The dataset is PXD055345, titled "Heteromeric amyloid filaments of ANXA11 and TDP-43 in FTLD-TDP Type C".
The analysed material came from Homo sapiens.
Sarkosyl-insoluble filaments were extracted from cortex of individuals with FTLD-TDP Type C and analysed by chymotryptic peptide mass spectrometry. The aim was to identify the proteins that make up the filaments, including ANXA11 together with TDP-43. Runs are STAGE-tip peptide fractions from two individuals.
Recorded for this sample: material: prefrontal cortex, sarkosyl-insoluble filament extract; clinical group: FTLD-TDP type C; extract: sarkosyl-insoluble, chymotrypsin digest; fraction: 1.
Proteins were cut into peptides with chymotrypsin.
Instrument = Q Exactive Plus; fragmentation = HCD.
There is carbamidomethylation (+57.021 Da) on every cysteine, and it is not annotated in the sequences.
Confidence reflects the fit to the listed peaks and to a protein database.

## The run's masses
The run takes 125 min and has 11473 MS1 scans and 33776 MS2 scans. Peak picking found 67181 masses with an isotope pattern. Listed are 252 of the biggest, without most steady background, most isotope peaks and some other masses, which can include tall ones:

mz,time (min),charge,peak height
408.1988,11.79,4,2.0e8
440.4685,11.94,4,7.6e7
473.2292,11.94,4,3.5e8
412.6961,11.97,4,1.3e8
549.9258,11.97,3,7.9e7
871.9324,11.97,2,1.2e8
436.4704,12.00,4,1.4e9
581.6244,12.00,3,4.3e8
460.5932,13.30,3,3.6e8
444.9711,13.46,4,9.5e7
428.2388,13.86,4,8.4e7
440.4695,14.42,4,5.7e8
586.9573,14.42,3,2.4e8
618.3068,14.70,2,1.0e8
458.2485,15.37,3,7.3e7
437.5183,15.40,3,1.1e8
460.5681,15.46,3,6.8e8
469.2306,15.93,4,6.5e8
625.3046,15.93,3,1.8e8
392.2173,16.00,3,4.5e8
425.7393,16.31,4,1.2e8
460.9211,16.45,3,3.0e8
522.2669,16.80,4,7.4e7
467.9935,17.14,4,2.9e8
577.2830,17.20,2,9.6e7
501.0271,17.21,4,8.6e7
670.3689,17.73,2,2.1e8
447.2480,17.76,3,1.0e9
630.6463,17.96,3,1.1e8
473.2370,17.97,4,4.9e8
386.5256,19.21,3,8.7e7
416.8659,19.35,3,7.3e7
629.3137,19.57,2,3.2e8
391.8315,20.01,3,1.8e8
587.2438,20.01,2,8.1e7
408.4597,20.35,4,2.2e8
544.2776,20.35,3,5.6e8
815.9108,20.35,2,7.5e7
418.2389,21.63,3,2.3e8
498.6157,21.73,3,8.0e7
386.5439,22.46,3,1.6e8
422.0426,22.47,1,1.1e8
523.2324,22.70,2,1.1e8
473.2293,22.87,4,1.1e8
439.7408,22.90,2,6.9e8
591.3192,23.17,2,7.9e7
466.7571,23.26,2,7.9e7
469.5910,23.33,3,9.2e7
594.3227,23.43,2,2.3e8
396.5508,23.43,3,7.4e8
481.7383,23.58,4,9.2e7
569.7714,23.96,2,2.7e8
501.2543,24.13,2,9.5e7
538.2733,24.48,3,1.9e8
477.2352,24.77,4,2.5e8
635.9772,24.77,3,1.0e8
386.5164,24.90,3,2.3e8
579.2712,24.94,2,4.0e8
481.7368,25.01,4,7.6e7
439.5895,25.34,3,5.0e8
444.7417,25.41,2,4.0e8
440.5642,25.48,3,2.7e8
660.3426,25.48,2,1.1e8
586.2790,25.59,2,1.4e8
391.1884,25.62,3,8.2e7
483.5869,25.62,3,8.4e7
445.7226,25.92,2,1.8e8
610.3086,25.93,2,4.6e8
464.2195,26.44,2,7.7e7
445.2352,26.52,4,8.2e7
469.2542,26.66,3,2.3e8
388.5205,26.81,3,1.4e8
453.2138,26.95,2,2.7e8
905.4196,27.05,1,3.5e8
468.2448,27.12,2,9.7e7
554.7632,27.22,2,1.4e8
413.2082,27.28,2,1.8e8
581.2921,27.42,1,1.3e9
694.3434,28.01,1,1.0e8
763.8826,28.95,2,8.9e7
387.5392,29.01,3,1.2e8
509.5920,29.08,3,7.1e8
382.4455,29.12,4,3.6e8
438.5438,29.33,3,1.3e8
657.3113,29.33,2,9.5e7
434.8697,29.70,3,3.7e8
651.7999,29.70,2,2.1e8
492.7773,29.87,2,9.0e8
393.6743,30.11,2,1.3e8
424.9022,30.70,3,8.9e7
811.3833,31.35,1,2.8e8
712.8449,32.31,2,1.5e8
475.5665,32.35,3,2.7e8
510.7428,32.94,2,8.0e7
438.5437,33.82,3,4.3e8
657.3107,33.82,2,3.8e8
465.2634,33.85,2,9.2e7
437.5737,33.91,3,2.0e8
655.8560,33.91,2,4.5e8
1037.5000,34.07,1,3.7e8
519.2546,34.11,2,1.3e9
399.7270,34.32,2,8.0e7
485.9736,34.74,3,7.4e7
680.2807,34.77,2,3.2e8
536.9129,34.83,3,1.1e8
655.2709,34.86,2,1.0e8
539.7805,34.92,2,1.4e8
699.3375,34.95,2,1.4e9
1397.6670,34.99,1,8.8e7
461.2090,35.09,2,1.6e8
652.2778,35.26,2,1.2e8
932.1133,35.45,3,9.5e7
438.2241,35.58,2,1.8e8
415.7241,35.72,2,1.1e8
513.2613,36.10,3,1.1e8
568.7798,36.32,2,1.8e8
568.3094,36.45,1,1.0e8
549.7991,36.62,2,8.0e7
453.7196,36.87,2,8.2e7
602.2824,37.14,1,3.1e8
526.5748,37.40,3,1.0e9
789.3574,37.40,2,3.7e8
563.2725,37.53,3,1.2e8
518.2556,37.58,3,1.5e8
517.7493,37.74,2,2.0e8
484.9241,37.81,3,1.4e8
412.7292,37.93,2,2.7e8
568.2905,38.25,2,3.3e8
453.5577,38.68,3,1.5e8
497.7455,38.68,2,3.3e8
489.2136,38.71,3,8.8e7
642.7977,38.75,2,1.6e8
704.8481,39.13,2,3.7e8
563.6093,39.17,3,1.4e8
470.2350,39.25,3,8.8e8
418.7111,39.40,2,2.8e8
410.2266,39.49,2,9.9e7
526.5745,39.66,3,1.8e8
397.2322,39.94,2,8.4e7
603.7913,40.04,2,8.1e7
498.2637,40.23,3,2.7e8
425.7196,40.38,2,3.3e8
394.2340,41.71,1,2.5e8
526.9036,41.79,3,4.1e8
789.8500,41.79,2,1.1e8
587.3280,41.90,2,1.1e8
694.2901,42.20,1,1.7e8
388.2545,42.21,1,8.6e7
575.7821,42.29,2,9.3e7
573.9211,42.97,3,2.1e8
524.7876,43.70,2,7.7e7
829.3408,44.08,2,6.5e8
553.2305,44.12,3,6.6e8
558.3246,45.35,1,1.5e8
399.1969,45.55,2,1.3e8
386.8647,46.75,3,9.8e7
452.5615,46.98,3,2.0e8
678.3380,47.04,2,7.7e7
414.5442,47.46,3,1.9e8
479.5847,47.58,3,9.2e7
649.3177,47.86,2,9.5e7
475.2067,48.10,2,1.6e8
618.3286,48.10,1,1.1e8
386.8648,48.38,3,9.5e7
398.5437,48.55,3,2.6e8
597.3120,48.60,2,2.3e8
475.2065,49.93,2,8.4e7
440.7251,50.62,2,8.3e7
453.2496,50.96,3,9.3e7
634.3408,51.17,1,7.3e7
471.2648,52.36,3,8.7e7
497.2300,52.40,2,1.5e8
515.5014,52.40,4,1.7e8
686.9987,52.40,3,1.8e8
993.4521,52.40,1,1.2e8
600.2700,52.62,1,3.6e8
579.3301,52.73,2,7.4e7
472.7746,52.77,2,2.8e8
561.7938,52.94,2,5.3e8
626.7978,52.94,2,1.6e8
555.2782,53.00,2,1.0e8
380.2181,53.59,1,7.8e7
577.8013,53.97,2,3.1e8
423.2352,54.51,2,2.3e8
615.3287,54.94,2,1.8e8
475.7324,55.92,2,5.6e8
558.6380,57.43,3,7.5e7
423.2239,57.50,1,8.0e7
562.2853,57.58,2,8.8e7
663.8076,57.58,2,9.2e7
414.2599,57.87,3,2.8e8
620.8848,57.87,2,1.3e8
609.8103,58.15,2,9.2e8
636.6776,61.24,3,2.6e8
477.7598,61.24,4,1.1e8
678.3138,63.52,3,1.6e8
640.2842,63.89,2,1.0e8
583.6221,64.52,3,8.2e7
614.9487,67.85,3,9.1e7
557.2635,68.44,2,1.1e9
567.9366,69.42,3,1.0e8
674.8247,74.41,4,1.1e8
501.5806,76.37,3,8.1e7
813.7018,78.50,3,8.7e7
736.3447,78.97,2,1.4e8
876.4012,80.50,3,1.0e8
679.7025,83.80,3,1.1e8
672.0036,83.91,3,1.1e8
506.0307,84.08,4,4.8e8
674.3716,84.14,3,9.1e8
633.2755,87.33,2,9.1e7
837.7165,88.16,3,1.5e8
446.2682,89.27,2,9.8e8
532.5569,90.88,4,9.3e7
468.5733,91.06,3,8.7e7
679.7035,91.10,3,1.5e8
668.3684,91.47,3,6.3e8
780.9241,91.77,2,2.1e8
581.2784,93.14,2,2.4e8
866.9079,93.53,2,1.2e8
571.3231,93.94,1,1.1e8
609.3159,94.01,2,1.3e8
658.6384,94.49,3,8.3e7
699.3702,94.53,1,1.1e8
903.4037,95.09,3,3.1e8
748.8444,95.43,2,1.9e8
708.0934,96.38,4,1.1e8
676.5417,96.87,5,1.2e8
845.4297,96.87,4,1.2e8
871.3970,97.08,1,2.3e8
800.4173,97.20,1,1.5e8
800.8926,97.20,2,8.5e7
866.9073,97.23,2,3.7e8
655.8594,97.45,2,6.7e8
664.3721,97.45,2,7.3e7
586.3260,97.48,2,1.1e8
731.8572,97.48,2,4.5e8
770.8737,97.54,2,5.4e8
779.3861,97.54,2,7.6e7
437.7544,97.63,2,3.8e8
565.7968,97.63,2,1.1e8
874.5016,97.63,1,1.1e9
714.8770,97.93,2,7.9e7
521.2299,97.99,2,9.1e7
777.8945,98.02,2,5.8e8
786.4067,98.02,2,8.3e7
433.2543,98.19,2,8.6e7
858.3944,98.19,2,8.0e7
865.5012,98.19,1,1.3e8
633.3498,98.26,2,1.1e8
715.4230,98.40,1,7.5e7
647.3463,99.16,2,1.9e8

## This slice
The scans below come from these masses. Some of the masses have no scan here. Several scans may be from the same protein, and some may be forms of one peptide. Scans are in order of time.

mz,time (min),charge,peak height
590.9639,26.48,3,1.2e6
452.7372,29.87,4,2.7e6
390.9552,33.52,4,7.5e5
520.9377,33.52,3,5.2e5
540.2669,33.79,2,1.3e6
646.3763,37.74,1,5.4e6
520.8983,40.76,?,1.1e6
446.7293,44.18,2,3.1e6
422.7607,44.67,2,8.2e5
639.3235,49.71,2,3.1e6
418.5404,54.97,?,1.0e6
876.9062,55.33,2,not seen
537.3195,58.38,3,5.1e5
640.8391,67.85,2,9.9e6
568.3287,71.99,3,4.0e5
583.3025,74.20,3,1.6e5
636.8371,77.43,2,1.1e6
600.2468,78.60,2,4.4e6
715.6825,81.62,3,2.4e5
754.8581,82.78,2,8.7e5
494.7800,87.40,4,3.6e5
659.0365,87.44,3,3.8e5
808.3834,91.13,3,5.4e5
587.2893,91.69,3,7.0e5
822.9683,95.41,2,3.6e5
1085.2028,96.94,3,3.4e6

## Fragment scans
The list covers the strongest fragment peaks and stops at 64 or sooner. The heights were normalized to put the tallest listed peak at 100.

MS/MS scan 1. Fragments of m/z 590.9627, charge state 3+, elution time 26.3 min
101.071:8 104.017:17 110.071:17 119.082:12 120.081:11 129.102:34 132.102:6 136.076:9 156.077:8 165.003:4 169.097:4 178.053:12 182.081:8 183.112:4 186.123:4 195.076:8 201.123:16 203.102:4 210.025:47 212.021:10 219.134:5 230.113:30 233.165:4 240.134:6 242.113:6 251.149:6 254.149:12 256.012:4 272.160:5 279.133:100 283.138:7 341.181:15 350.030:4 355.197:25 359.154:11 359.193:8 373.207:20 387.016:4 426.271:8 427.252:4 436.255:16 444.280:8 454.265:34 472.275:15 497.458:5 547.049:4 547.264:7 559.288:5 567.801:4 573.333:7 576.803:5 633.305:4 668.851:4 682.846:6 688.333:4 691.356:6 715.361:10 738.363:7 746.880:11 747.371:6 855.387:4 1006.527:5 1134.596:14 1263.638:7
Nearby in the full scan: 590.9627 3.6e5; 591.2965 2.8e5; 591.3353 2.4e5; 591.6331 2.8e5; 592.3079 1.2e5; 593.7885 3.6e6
Candidate: TQEPQRDKPANVQPY (confidence 0.99)
Fragment annotation: y1 182.081; y2 279.133; b2 230.113; b3 359.154; b7 855.387; b11 2+ 633.305; b12 2+ 682.846; b13 2+ 746.880; b13-NH3 2+ 738.363; int PAN 283.138; int DKP 341.181; immonium Q 101.071; immonium Y 136.076

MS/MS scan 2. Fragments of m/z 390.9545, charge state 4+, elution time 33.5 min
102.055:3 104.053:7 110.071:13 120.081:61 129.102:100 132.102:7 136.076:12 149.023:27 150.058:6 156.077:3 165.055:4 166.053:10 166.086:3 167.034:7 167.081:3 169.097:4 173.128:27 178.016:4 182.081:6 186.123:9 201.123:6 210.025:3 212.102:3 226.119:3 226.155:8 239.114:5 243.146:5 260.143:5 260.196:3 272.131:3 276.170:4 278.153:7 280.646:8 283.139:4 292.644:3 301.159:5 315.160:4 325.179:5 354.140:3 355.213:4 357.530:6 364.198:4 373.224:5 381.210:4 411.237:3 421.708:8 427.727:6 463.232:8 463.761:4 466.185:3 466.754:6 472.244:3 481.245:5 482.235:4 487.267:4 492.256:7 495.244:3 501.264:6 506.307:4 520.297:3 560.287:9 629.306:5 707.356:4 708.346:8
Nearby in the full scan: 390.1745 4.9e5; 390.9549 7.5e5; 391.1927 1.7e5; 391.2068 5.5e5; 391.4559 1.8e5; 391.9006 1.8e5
Candidate: FKDTHPKFPAGGKM (confidence 0.99)
Fragment annotation: y1 150.058; y2 278.153; y5 463.232; y6 560.287; y6 2+ 280.646; y7 707.356; y9 2+ 466.754; b2 276.170; b5 629.306; b7 2+ 427.727; b8 2+ 501.264; y2-H2O 260.143; y6-NH3 2+ 272.131; b6-H2O 708.346; b8-H2O 2+ 492.256; int PAG 226.119; int GGK 243.146; int PAGG 283.139; int DTH 354.140; int PKF 373.224; int PAGGK 411.237; int KDTH 482.235; immonium M 104.053; immonium H 110.071; immonium F 120.081

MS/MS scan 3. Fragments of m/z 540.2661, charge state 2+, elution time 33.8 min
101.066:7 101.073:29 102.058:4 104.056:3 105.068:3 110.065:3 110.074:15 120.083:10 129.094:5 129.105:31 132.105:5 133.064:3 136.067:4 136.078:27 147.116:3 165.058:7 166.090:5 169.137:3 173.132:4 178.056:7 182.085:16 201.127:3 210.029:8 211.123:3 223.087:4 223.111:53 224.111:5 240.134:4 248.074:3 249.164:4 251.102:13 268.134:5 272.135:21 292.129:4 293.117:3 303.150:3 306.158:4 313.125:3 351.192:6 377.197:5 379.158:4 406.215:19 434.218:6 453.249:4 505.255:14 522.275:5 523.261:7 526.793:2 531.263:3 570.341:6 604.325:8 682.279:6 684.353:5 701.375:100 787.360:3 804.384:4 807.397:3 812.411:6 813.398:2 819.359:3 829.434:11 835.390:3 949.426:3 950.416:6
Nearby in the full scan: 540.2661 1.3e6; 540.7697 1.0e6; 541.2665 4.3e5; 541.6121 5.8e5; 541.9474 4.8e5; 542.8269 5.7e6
Candidate: SYQPVAQRM (confidence 0.99)
Fragment annotation: y2 306.158; y3 434.218; y4 505.255; y5 604.325; y6 701.375; y6 2+ 351.192; y7 829.434; b2 251.102; b3 379.158; y6-NH3 684.353; y7-NH3 812.411; a2 223.111; precursor-H2O 2+ 531.263; int YQ 292.129; immonium M 104.056; immonium Y 136.078

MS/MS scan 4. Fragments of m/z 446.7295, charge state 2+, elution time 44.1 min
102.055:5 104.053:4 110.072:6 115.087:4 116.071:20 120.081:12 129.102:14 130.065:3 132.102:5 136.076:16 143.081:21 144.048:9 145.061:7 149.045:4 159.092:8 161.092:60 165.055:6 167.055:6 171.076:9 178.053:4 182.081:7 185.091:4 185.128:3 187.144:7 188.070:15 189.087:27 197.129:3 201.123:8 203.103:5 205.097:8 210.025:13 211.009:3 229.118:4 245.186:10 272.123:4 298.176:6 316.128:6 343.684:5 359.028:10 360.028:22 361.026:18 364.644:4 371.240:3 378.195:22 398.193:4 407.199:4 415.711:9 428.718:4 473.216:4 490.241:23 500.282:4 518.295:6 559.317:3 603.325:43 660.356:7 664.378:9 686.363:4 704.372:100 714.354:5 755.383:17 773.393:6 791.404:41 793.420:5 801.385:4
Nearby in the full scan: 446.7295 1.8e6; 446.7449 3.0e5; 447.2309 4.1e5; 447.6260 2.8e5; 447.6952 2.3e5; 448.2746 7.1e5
Candidate: TSTLREW (confidence 0.99)
Fragment annotation: y1 205.097; y3 490.241; y4 603.325; y5 704.372; y6 791.404; b2 189.087; b5 559.317; y2-H2O 316.128; y3-NH3 473.216; y5-H2O 686.363; y5-H2O 2+ 343.684; y6-H2O 773.393; b2-H2O 171.076; b3-H2O 272.123; a2 161.092; int TLR 371.240; int TLRE 500.282; immonium E 102.055; immonium W 159.092

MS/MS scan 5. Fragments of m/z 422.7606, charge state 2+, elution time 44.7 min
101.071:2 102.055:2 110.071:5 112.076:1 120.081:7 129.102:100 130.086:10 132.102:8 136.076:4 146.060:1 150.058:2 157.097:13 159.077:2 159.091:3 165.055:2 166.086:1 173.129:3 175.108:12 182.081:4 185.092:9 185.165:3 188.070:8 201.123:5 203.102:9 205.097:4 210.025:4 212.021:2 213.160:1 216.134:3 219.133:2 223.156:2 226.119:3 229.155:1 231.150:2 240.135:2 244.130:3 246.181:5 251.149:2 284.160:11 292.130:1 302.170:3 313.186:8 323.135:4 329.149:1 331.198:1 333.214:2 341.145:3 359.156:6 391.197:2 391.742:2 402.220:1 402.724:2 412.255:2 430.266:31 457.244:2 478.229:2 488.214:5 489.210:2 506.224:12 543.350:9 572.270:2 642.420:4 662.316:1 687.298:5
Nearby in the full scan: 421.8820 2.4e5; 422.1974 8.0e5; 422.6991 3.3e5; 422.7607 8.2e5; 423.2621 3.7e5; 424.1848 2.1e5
Candidate: TTVIPSKV (confidence 0.99)
Fragment annotation: y2 246.181; y3 333.214; y4 430.266; y5 543.350; y6 642.420; b2 203.102; b3 302.170; y2-NH3 229.155; y4-H2O 412.255; b2-H2O 185.092; b3-H2O 284.160; a2 175.108; int PSK 313.186

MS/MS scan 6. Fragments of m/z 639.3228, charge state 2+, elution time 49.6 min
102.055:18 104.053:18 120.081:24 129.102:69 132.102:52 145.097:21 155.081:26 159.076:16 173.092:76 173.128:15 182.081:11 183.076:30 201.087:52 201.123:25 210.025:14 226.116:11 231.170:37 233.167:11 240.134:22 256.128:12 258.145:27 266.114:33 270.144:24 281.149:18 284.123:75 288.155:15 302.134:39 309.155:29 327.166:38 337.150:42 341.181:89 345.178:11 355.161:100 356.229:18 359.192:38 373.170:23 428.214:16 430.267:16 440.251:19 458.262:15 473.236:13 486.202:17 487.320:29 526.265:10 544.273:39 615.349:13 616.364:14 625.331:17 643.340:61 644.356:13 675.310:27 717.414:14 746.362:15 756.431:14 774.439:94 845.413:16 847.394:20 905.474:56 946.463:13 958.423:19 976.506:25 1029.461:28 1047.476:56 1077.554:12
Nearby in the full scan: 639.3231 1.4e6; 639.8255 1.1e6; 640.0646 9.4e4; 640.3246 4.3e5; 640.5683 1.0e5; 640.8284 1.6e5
Candidate: EATAMGTEKGAVL (confidence 0.99)
Fragment annotation: y1 132.102; y2 231.170; y5 487.320; y6 616.364; y7 717.414; y8 774.439; y9 905.474; y10 976.506; y11 1077.554; b2 201.087; b3 302.134; b4 373.170; b11 1047.476; y8-H2O 756.431; b2-H2O 183.076; b3-H2O 284.123; b4-H2O 355.161; b5-H2O 486.202; b10-H2O 958.423; b11-H2O 1029.461; a1 102.055; a2 173.092; a4 345.178; int GT 159.076; int EK-H2O 240.134; int EK 258.145; int TEK-H2O 341.181; int KGAV 356.229; int TEK 359.192; immonium M 104.053

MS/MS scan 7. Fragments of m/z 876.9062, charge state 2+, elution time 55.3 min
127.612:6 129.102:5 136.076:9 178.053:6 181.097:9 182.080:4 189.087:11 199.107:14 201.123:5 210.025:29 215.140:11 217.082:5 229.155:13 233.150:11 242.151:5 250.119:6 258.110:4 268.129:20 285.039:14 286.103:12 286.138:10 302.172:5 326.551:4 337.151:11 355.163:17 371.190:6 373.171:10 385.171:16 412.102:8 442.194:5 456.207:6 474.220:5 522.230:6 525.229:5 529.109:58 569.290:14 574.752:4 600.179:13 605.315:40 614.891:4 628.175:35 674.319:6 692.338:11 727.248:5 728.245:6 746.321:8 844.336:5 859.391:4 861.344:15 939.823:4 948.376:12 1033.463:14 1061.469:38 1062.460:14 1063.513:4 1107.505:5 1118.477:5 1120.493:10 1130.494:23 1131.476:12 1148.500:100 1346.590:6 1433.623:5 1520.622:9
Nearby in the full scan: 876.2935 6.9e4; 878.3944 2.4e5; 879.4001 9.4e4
Candidate: RMTNNEDSLSPTSSTL (confidence 0.99)
Fragment annotation: y2 233.150; y6 605.315; y7 692.338; b6 746.321; b7 861.344; b8 948.376; b9 1061.469; b10 1148.500; b10 2+ 574.752; b12 1346.590; b13 1433.623; y2-H2O 215.140; y3-H2O 302.172; y7-H2O 674.319; b3-H2O 371.190; b7-NH3 844.336; b9-H2O 2+ 522.230; b10-H2O 1130.494; b10-NH3 1131.476; a9 1033.463; a10 1120.493; int SPT-H2O 268.129; int SPT 286.138; int SPTS 373.171; int PTSST 474.220

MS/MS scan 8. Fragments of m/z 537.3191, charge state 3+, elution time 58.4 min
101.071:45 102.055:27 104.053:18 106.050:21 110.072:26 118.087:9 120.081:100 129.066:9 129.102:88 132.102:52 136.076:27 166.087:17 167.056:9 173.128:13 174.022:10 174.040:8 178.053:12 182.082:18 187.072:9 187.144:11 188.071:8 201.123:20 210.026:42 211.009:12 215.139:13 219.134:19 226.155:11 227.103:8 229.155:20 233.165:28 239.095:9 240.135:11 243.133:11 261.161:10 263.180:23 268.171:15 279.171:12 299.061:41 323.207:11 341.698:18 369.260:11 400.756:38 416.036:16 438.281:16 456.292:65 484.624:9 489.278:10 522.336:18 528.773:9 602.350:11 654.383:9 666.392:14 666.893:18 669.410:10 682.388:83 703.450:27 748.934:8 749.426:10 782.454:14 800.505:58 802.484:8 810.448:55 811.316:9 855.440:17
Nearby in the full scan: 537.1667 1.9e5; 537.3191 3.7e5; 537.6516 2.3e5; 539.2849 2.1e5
Candidate: RLVSPEQPPKAKFL (confidence 0.99)
Fragment annotation: y1 132.102; y2 279.171; y6 703.450; y7 800.505; y7 2+ 400.756; b3 369.260; b4 456.292; b6 682.388; b6 2+ 341.698; b7 810.448; b11 2+ 602.350; b12 2+ 666.392; y2-H2O 261.161; b4-H2O 438.281; b5-H2O 2+ 268.171; a7 782.454; int PK 226.155; int PE 227.103; int PPK 323.207; int PPKAKF 669.410; immonium Q 101.071; immonium E 102.055; immonium F 120.081; b12 2+ M+1 666.893

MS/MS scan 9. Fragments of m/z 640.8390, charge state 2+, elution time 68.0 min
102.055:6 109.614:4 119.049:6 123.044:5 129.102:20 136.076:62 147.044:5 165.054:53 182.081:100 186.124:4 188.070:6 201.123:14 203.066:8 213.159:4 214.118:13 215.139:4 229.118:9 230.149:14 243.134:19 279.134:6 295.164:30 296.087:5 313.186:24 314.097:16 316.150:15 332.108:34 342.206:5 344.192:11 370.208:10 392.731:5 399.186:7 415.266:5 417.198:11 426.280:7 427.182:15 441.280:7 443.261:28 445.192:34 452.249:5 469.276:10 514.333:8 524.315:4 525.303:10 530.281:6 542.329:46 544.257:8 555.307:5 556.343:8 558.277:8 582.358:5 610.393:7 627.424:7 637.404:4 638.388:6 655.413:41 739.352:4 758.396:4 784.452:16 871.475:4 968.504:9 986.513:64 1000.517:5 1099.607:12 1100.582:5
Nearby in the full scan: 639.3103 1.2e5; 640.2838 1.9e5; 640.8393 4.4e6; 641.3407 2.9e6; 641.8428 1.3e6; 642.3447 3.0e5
Candidate: TKNVVIESDLY (confidence 0.99)
Fragment annotation: y1 182.081; y2 295.164; y6 739.352; b2 230.149; b3 344.192; b4 443.261; b5 542.329; b6 655.413; b7 784.452; b7 2+ 392.731; b9 986.513; b10 1099.607; b5-H2O 524.315; b5-NH3 525.303; b6-H2O 637.404; b6-NH3 638.388; b9-H2O 968.504; a4 415.266; a5 514.333; int NV-CO 186.124; int DL-CO 201.123; int SD 203.066; int VI 213.159; int NV 214.118; int IE-CO 215.139; int DL 229.118; int IE 243.134; int NVV 313.186; int ESD-H2O 314.097; int SDL 316.150; int ESD 332.108; int KNVV 441.280; int IESD 445.192; immonium E 102.055; immonium Y 136.076

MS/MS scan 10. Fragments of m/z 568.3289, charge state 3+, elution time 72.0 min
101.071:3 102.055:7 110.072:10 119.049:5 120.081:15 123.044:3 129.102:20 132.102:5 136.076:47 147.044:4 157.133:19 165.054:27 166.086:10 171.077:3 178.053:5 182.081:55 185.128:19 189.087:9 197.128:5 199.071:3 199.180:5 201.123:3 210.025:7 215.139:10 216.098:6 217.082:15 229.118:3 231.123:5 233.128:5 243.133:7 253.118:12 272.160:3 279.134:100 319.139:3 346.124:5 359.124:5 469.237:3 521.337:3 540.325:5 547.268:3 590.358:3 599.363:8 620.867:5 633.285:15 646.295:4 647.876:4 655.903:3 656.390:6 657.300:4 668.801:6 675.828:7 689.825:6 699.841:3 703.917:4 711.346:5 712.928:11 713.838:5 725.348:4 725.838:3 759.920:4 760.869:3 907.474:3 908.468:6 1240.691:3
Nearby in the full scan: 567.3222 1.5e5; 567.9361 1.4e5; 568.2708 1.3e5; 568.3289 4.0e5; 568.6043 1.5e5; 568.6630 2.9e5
Candidate: IASQTVKKVIEINPY (confidence 0.90)
Fragment annotation: y1 182.081; y2 279.134; b2 185.128; b3 272.160; b11 2+ 599.363; b12 2+ 655.903; b13 2+ 712.928; b11-H2O 2+ 590.358; b13-H2O 2+ 703.917; a2 157.133; int TV 201.123; int IE-CO 215.139; int SQ 216.098; int IE 243.133; immonium Q 101.071; immonium E 102.055; immonium Y 136.076

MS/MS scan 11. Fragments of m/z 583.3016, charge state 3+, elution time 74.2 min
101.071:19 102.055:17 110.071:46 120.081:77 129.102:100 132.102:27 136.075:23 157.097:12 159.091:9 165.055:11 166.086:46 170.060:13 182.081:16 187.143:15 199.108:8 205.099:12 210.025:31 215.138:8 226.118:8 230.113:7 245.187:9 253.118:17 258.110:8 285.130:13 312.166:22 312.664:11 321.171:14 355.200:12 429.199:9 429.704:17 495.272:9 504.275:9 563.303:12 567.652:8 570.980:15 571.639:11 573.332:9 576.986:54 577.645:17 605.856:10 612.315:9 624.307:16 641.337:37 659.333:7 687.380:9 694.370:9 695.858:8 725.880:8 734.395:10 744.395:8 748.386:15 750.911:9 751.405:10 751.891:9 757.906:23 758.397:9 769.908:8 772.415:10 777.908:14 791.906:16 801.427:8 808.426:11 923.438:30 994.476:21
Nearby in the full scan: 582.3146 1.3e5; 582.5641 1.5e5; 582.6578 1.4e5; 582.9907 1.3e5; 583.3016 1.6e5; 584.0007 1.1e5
Candidate: QLRQDIASGRLPCSF (confidence 0.90)
Fragment annotation: y1 166.086; y2 253.118; y8 923.438; y9 994.476; b5 641.337; b5 2+ 321.171; b10 2+ 563.303; b13 2+ 748.386; b14 2+ 791.906; b5-NH3 624.307; b5-H2O 2+ 312.166; b7-NH3 808.426; a1 101.071; immonium F 120.081

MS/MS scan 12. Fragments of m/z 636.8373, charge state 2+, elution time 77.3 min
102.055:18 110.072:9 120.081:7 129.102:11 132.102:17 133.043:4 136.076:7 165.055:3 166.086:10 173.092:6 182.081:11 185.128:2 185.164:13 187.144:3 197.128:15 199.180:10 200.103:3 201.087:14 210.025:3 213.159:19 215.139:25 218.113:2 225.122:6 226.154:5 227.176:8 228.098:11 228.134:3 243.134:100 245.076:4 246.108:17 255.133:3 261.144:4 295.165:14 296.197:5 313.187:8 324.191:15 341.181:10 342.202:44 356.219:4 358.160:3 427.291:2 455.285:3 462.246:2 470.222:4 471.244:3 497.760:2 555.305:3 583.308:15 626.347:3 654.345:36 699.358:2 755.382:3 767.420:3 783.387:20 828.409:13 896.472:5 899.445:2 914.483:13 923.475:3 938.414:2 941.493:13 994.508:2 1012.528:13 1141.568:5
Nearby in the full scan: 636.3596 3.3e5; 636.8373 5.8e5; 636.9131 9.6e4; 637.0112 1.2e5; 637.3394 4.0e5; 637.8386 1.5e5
Candidate: SGTLPKDELAEL (confidence 0.99)
Fragment annotation: y1 132.102; y2 261.144; y8 914.483; b3 246.108; b7 699.358; b8 828.409; b9 941.493; b9 2+ 471.244; b10 1012.528; b11 1141.568; y2-H2O 243.134; y8-H2O 896.472; b3-H2O 228.098; b4-H2O 341.181; b9-H2O 923.475; b9-H2O 2+ 462.246; b10-H2O 994.508; b10-H2O 2+ 497.760; a3 218.113; int DEL 358.160; int PKDE 470.222; int PKDEL 583.308; int PKDELA 654.345; immonium E 102.055

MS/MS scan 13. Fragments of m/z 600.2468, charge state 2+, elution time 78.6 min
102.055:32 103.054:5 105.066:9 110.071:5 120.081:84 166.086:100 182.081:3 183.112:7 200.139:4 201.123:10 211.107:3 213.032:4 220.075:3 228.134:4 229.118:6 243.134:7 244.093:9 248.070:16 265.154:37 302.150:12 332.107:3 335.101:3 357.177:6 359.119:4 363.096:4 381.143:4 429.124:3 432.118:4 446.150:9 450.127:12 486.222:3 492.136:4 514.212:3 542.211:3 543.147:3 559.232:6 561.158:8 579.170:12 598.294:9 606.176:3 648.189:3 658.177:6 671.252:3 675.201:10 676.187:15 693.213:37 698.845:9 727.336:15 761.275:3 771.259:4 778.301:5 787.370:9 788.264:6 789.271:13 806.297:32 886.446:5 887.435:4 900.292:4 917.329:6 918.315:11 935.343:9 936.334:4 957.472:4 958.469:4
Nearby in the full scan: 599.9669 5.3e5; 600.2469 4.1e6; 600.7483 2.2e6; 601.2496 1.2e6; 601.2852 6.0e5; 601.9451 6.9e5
Candidate: SCSDENIEVF (confidence 0.99)
Fragment annotation: y1 166.086; y2 265.154; b2 248.070; b3 335.101; b4 450.127; b5 579.170; b6 693.213; b7 806.297; b8 935.343; b4-H2O 432.118; b5-H2O 561.158; b6-H2O 675.201; b6-NH3 676.187; b7-NH3 789.271; b8-H2O 917.329; b8-NH3 918.315; a2 220.075; a7 778.301; int NI-CO 200.139; int EV-CO 201.123; int EV-H2O 211.107; int NI 228.134; int EV 229.118; int IE 243.134; int EN 244.093; int SDE 332.107; int ENI 357.177; int DEN 359.119; int CSD 363.096; int SDEN 446.150; int ENIE 486.222; int CSDE 492.136; immonium E 102.055; immonium F 120.081

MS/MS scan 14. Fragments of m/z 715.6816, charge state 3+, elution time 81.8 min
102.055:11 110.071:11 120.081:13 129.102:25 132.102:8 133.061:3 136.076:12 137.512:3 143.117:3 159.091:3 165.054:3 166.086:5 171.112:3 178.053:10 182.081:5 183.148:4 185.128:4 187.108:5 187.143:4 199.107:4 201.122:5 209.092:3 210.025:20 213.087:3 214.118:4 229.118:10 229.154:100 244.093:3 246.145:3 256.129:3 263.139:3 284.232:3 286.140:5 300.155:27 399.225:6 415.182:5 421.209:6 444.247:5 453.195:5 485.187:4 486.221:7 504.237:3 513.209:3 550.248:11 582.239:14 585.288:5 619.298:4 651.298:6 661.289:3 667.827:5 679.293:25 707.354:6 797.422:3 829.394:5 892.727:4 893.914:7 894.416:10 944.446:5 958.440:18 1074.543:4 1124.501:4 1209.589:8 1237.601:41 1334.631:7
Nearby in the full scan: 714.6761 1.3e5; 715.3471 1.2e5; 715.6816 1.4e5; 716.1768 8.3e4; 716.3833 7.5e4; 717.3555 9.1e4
Candidate: VNEEMIRDHLPPPEEEPL picked at isotope +1 (confidence 0.90)
Fragment annotation: y1 132.102; y2 229.154; b2 214.118; b9 1124.501; b10 1237.601; b10 2+ 619.298; b11 1334.631; b11 2+ 667.827; b14 2+ 829.394; b15 2+ 893.914; b16 2+ 958.440; b12-H2O 2+ 707.354; a10 1209.589; int PPPE 421.209; int PPEE 453.195; int PEEE 485.187; int PPPEE 550.248; int PPEEE 582.239; int PPPEEE 679.293; immonium E 102.055; immonium H 110.071; b15 2+ M+1 894.416

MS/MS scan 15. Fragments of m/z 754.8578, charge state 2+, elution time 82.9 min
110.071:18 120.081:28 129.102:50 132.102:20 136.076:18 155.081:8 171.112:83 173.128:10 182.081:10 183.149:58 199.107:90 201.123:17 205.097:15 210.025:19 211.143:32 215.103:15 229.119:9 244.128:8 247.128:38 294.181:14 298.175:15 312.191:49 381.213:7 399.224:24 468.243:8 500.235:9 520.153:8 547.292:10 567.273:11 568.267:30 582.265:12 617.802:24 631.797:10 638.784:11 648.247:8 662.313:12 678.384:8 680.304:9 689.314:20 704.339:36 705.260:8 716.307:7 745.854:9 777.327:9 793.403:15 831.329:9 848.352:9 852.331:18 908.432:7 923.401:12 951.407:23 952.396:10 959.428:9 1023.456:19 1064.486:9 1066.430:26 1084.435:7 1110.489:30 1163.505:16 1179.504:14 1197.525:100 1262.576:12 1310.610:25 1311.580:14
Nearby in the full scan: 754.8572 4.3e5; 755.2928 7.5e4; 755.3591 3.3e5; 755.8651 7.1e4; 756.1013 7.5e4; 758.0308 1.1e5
Candidate: TPISSDDDKGFVDL (confidence 0.99)
Fragment annotation: y1 132.102; y2 247.128; y6 678.384; y7 793.403; y8 908.432; y9 1023.456; y10 1110.489; y11 1197.525; y12 1310.610; y13 2+ 704.339; b2 199.107; b3 312.191; b4 399.224; b7 716.307; b8 831.329; b9 959.428; b11 1163.505; b11 2+ 582.265; b12 1262.576; b12 2+ 631.797; b13 2+ 689.314; y2-H2O 229.119; y11-H2O 1179.504; b3-H2O 294.181; b4-H2O 381.213; b5-H2O 468.243; b13-H2O 2+ 680.304; a2 171.112; precursor-H2O 2+ 745.854; int IS-CO 173.128; int PI-CO 183.149; int IS 201.123; int GF 205.097; int PI 211.143; int VD 215.103; int DK 244.128; int PIS 298.175; int PISSD 500.235; immonium F 120.081

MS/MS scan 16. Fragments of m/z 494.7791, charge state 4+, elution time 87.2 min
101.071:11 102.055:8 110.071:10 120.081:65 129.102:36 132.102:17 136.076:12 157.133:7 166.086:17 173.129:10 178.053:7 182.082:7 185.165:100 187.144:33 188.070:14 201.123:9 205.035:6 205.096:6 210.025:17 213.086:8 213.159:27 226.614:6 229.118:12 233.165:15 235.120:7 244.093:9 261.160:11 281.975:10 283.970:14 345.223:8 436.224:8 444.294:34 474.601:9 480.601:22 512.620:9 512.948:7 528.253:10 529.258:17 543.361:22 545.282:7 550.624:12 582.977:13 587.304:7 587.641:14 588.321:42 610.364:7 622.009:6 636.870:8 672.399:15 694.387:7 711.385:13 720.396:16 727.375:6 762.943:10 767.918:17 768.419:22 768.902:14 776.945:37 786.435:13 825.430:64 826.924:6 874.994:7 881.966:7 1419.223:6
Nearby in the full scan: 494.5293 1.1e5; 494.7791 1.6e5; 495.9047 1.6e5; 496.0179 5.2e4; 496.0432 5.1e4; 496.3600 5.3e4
Candidate: LVIDFDRTTKNEVVGRL picked at isotope +1 (confidence 0.99)
Fragment annotation: y1 132.102; y3 345.223; y4 444.294; y5 543.361; y6 672.399; y7 786.435; y11 2+ 636.870; y12 2+ 694.387; y13 2+ 767.918; y14 2+ 825.430; y14 3+ 550.624; y15 2+ 881.966; y15 3+ 588.321; b2 213.159; a2 185.165; int ID-CO 201.123; int ID 229.118; int NE 244.093; immonium E 102.055; immonium F 120.081; y13 2+ M+1 768.419

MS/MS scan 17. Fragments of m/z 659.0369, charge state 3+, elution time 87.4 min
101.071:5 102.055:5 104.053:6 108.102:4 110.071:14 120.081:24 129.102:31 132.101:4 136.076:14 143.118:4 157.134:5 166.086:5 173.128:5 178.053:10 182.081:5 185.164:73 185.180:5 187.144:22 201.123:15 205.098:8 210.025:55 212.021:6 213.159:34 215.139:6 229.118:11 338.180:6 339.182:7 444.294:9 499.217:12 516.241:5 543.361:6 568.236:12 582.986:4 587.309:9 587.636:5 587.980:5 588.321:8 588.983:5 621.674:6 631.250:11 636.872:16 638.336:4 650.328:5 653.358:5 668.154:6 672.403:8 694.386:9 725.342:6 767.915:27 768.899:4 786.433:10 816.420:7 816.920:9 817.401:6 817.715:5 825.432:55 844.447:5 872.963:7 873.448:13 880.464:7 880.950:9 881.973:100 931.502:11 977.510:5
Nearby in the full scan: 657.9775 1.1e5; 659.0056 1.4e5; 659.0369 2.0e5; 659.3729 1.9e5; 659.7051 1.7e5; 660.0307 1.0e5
Candidate: LVIDFDRTTKNEVVGRL (confidence 0.99)
Fragment annotation: y1 132.101; y4 444.294; y5 543.361; y6 672.403; y7 786.433; y11 2+ 636.872; y12 2+ 694.386; y13 2+ 767.915; y14 2+ 825.432; y15 2+ 881.973; y15 3+ 588.321; y16 2+ 931.502; b2 213.159; b15 2+ 844.447; y14-H2O 2+ 816.420; y14-NH3 2+ 816.920; y15-H2O 2+ 872.963; y15-NH3 2+ 873.448; a2 185.164; precursor-NH3 3+ 653.358; int ID-CO 201.123; int ID 229.118; immonium E 102.055; immonium F 120.081

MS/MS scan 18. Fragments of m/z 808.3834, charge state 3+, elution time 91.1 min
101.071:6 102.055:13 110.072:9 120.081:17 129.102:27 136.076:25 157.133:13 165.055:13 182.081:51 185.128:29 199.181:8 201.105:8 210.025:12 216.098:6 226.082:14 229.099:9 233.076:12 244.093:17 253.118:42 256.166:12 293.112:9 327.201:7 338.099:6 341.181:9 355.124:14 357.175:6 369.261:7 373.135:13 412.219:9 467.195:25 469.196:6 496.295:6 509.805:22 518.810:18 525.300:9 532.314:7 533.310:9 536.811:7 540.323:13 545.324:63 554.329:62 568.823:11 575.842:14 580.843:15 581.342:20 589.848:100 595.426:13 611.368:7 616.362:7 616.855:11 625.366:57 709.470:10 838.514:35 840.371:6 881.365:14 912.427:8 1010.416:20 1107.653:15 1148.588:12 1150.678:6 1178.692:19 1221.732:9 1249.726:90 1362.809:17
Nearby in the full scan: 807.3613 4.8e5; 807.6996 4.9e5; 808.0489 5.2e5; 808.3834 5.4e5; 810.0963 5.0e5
Candidate: ENELITKLDQEVEGGRGDEQY picked at isotope +1 (confidence 0.90)
Fragment annotation: y1 182.081; y9 1010.416; y16 2+ 912.427; b2 244.093; b3 373.135; y2-NH3 293.112; b2-H2O 226.082; b3-H2O 355.124; b4-NH3 469.196; a1 102.055; a2 216.098; immonium Q 101.071; immonium Y 136.076

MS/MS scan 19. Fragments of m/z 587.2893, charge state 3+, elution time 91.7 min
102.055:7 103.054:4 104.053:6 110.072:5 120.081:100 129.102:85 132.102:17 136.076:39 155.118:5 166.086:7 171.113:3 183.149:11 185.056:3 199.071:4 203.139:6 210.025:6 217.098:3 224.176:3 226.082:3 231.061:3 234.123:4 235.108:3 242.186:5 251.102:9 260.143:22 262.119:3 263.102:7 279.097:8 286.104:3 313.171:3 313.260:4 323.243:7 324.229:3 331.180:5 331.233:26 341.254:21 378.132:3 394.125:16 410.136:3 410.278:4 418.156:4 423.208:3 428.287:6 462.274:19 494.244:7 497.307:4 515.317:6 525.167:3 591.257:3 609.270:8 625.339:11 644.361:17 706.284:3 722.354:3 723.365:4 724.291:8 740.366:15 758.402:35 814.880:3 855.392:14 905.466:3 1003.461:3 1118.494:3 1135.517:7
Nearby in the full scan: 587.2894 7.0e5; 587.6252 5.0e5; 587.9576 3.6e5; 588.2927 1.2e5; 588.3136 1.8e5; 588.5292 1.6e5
Candidate: KLVSSENFDDYMKAL (confidence 0.99)
Fragment annotation: y1 132.102; y2 203.139; y3 331.233; y4 462.274; y5 625.339; y5 2+ 313.171; y6 740.366; y7 855.392; b2 242.186; b3 341.254; b4 428.287; b5 515.317; b6 644.361; b7 758.402; b8 905.466; b10 1135.517; b14 2+ 814.880; y6-H2O 722.354; b2-H2O 224.176; b3-H2O 323.243; b3-NH3 324.229; b4-H2O 410.278; b5-H2O 497.307; b9-NH3 1003.461; b10-NH3 1118.494; a3 313.260; int DD 231.061; int NF-CO 234.123; int FD-CO 235.108; int DY-CO 251.102; int MK 260.143; int NF 262.119; int FD 263.102; int DY 279.097; int MKA 331.180; int FDD 378.132; int DDY 394.125; int DYM 410.136; int SSEN 418.156; int YMK 423.208; int YMKA 494.244; int DDYM 525.167; immonium E 102.055; immonium M 104.053; immonium F 120.081; immonium Y 136.076

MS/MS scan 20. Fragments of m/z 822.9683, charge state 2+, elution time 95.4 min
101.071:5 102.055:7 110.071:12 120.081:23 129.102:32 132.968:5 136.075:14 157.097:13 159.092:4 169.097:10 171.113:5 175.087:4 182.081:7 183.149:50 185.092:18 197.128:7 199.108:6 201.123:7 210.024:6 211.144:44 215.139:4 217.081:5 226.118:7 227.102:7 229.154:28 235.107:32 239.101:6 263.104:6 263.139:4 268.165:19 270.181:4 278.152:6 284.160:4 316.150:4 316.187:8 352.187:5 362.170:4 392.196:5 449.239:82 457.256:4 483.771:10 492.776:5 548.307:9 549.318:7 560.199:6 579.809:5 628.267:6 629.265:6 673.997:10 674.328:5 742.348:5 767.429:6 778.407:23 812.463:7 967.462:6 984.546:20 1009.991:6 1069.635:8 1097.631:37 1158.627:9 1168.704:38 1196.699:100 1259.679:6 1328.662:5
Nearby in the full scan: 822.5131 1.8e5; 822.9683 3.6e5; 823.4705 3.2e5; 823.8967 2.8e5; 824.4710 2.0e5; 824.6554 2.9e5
Candidate: RVLQLSDTAIVPIGY (confidence 0.99)
Fragment annotation: y1 182.081; y2 239.101; y3 352.187; y4 449.239; y5 548.307; b7 812.463; b8 2+ 457.256; b9 984.546; b9 2+ 492.776; b10 1097.631; b10 2+ 549.318; b11 1196.699; b9-H2O 2+ 483.771; a10 1069.635; a11 1168.704; int PIG 268.165; int LSD 316.150; immonium Q 101.071; immonium Y 136.075

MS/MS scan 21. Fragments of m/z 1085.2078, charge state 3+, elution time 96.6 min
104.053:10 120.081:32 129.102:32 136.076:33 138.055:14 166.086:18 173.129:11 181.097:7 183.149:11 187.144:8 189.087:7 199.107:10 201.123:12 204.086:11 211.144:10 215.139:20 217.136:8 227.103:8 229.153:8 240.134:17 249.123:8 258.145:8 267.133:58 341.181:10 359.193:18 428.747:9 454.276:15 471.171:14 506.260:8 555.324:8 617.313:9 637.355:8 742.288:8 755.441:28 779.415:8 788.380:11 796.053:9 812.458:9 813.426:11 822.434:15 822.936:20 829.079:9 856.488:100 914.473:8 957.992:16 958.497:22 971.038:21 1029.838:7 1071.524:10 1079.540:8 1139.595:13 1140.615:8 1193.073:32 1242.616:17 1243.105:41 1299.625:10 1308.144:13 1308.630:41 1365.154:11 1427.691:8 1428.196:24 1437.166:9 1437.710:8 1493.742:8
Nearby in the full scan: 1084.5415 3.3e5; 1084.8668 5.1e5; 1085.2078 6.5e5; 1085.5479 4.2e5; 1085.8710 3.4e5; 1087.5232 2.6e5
Candidate: RSPITSLTPGESKTTSPSSPEEDVMLGSLTF picked at isotope +2 (confidence 0.90)
Fragment annotation: y1 166.086; y2 267.133; y6 637.355; b4 454.276; b5 555.324; b7 755.441; b8 856.488; b8 2+ 428.747; b11 1139.595; b16 2+ 822.434; b18 2+ 914.473; b19 2+ 957.992; b23 2+ 1193.073; b24 2+ 1242.616; y2-H2O 249.123; y5-H2O 506.260; b16-H2O 2+ 813.426; b25-NH3 2+ 1299.625; b28-H2O 2+ 1427.691; b28-NH3 2+ 1428.196; int SL-CO 173.129; int TP-H2O 181.097; int PI-CO 183.149; int IT-CO 187.144; int TS 189.087; int TP 199.107; int SL 201.123; int PI 211.144; int IT 215.139; int PE 227.103; int LGS-H2O 240.134; int LGS 258.145; int GSLT 359.193; int PEED 471.171; immonium M 104.053; immonium F 120.081; b16 2+ M+1 822.936; b19 2+ M+1 958.497

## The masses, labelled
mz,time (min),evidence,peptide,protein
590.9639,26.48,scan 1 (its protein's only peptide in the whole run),TQEPQRDKPANVQPY,CYFIP2 (rests on one peptide)
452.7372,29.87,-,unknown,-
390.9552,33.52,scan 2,FKDTHPKFPAGGKM,CYB5R3
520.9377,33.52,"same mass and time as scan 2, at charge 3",FKDTHPKFPAGGKM,CYB5R3
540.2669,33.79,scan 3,SYQPVAQRM,SYT11
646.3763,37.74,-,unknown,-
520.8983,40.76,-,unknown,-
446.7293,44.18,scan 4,TSTLREW,DOCK5
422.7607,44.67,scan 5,TTVIPSKV,VXN
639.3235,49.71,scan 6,EATAMGTEKGAVL,VXN
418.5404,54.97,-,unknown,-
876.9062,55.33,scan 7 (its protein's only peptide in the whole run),RMTNNEDSLSPTSSTL,MRTFB (rests on one peptide)
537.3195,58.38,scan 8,RLVSPEQPPKAKFL,EPB41L2
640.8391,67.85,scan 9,TKNVVIESDLY,VXN
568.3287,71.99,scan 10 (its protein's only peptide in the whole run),IASQTVKKVIEINPY,PSMB5 (rests on one peptide)
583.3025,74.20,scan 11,QLRQDIASGRLPCSF,EPB41L2
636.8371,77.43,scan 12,SGTLPKDELAEL,DOCK5
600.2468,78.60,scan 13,SCSDENIEVF,VXN
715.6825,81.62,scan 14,VNEEMIRDHLPPPEEEPL picked at isotope +1,CYB5R3
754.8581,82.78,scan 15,TPISSDDDKGFVDL,CYB5R3
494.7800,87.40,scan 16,LVIDFDRTTKNEVVGRL picked at isotope +1,SYT11
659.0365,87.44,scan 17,LVIDFDRTTKNEVVGRL,SYT11
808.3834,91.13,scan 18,ENELITKLDQEVEGGRGDEQY picked at isotope +1,DOCK5
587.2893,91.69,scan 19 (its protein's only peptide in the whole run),KLVSSENFDDYMKAL,PMP2 (rests on one peptide)
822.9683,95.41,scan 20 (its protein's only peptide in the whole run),RVLQLSDTAIVPIGY,CORO7 (or a close relative) (rests on one peptide)
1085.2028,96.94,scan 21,RSPITSLTPGESKTTSPSSPEEDVMLGSLTF picked at isotope +2,SYT11

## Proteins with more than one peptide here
- Scans 2, 14 and 15: 3 peptides of NADH-cytochrome b5 reductase 3 (CYB5R3, P00387). These scans cover residues 95-108, 114-127 and 253-270 of its 301 residues.
- Scans 3, 16, 17 and 21: 3 peptides of Synaptotagmin-11 (SYT11, Q9BT88). These scans cover residues 133-163, 300-308 and 380-396 of its 431 residues.
- Scans 4, 12 and 18: 3 peptides of Dedicator of cytokinesis protein 5 (DOCK5, Q9H7D0). These scans cover residues 92-98, 133-144 and 1148-1168 of its 1870 residues.
- Scans 5, 6, 9 and 13: 4 peptides of Vexin (VXN, Q8TAG6). These scans cover residues 7-24, 40-50 and 132-144 of its 207 residues.
- Scans 8 and 11: 2 peptides of Band 4.1-like protein 2 (EPB41L2, O43491). These scans cover residues 316-330 and 496-509 of its 1005 residues.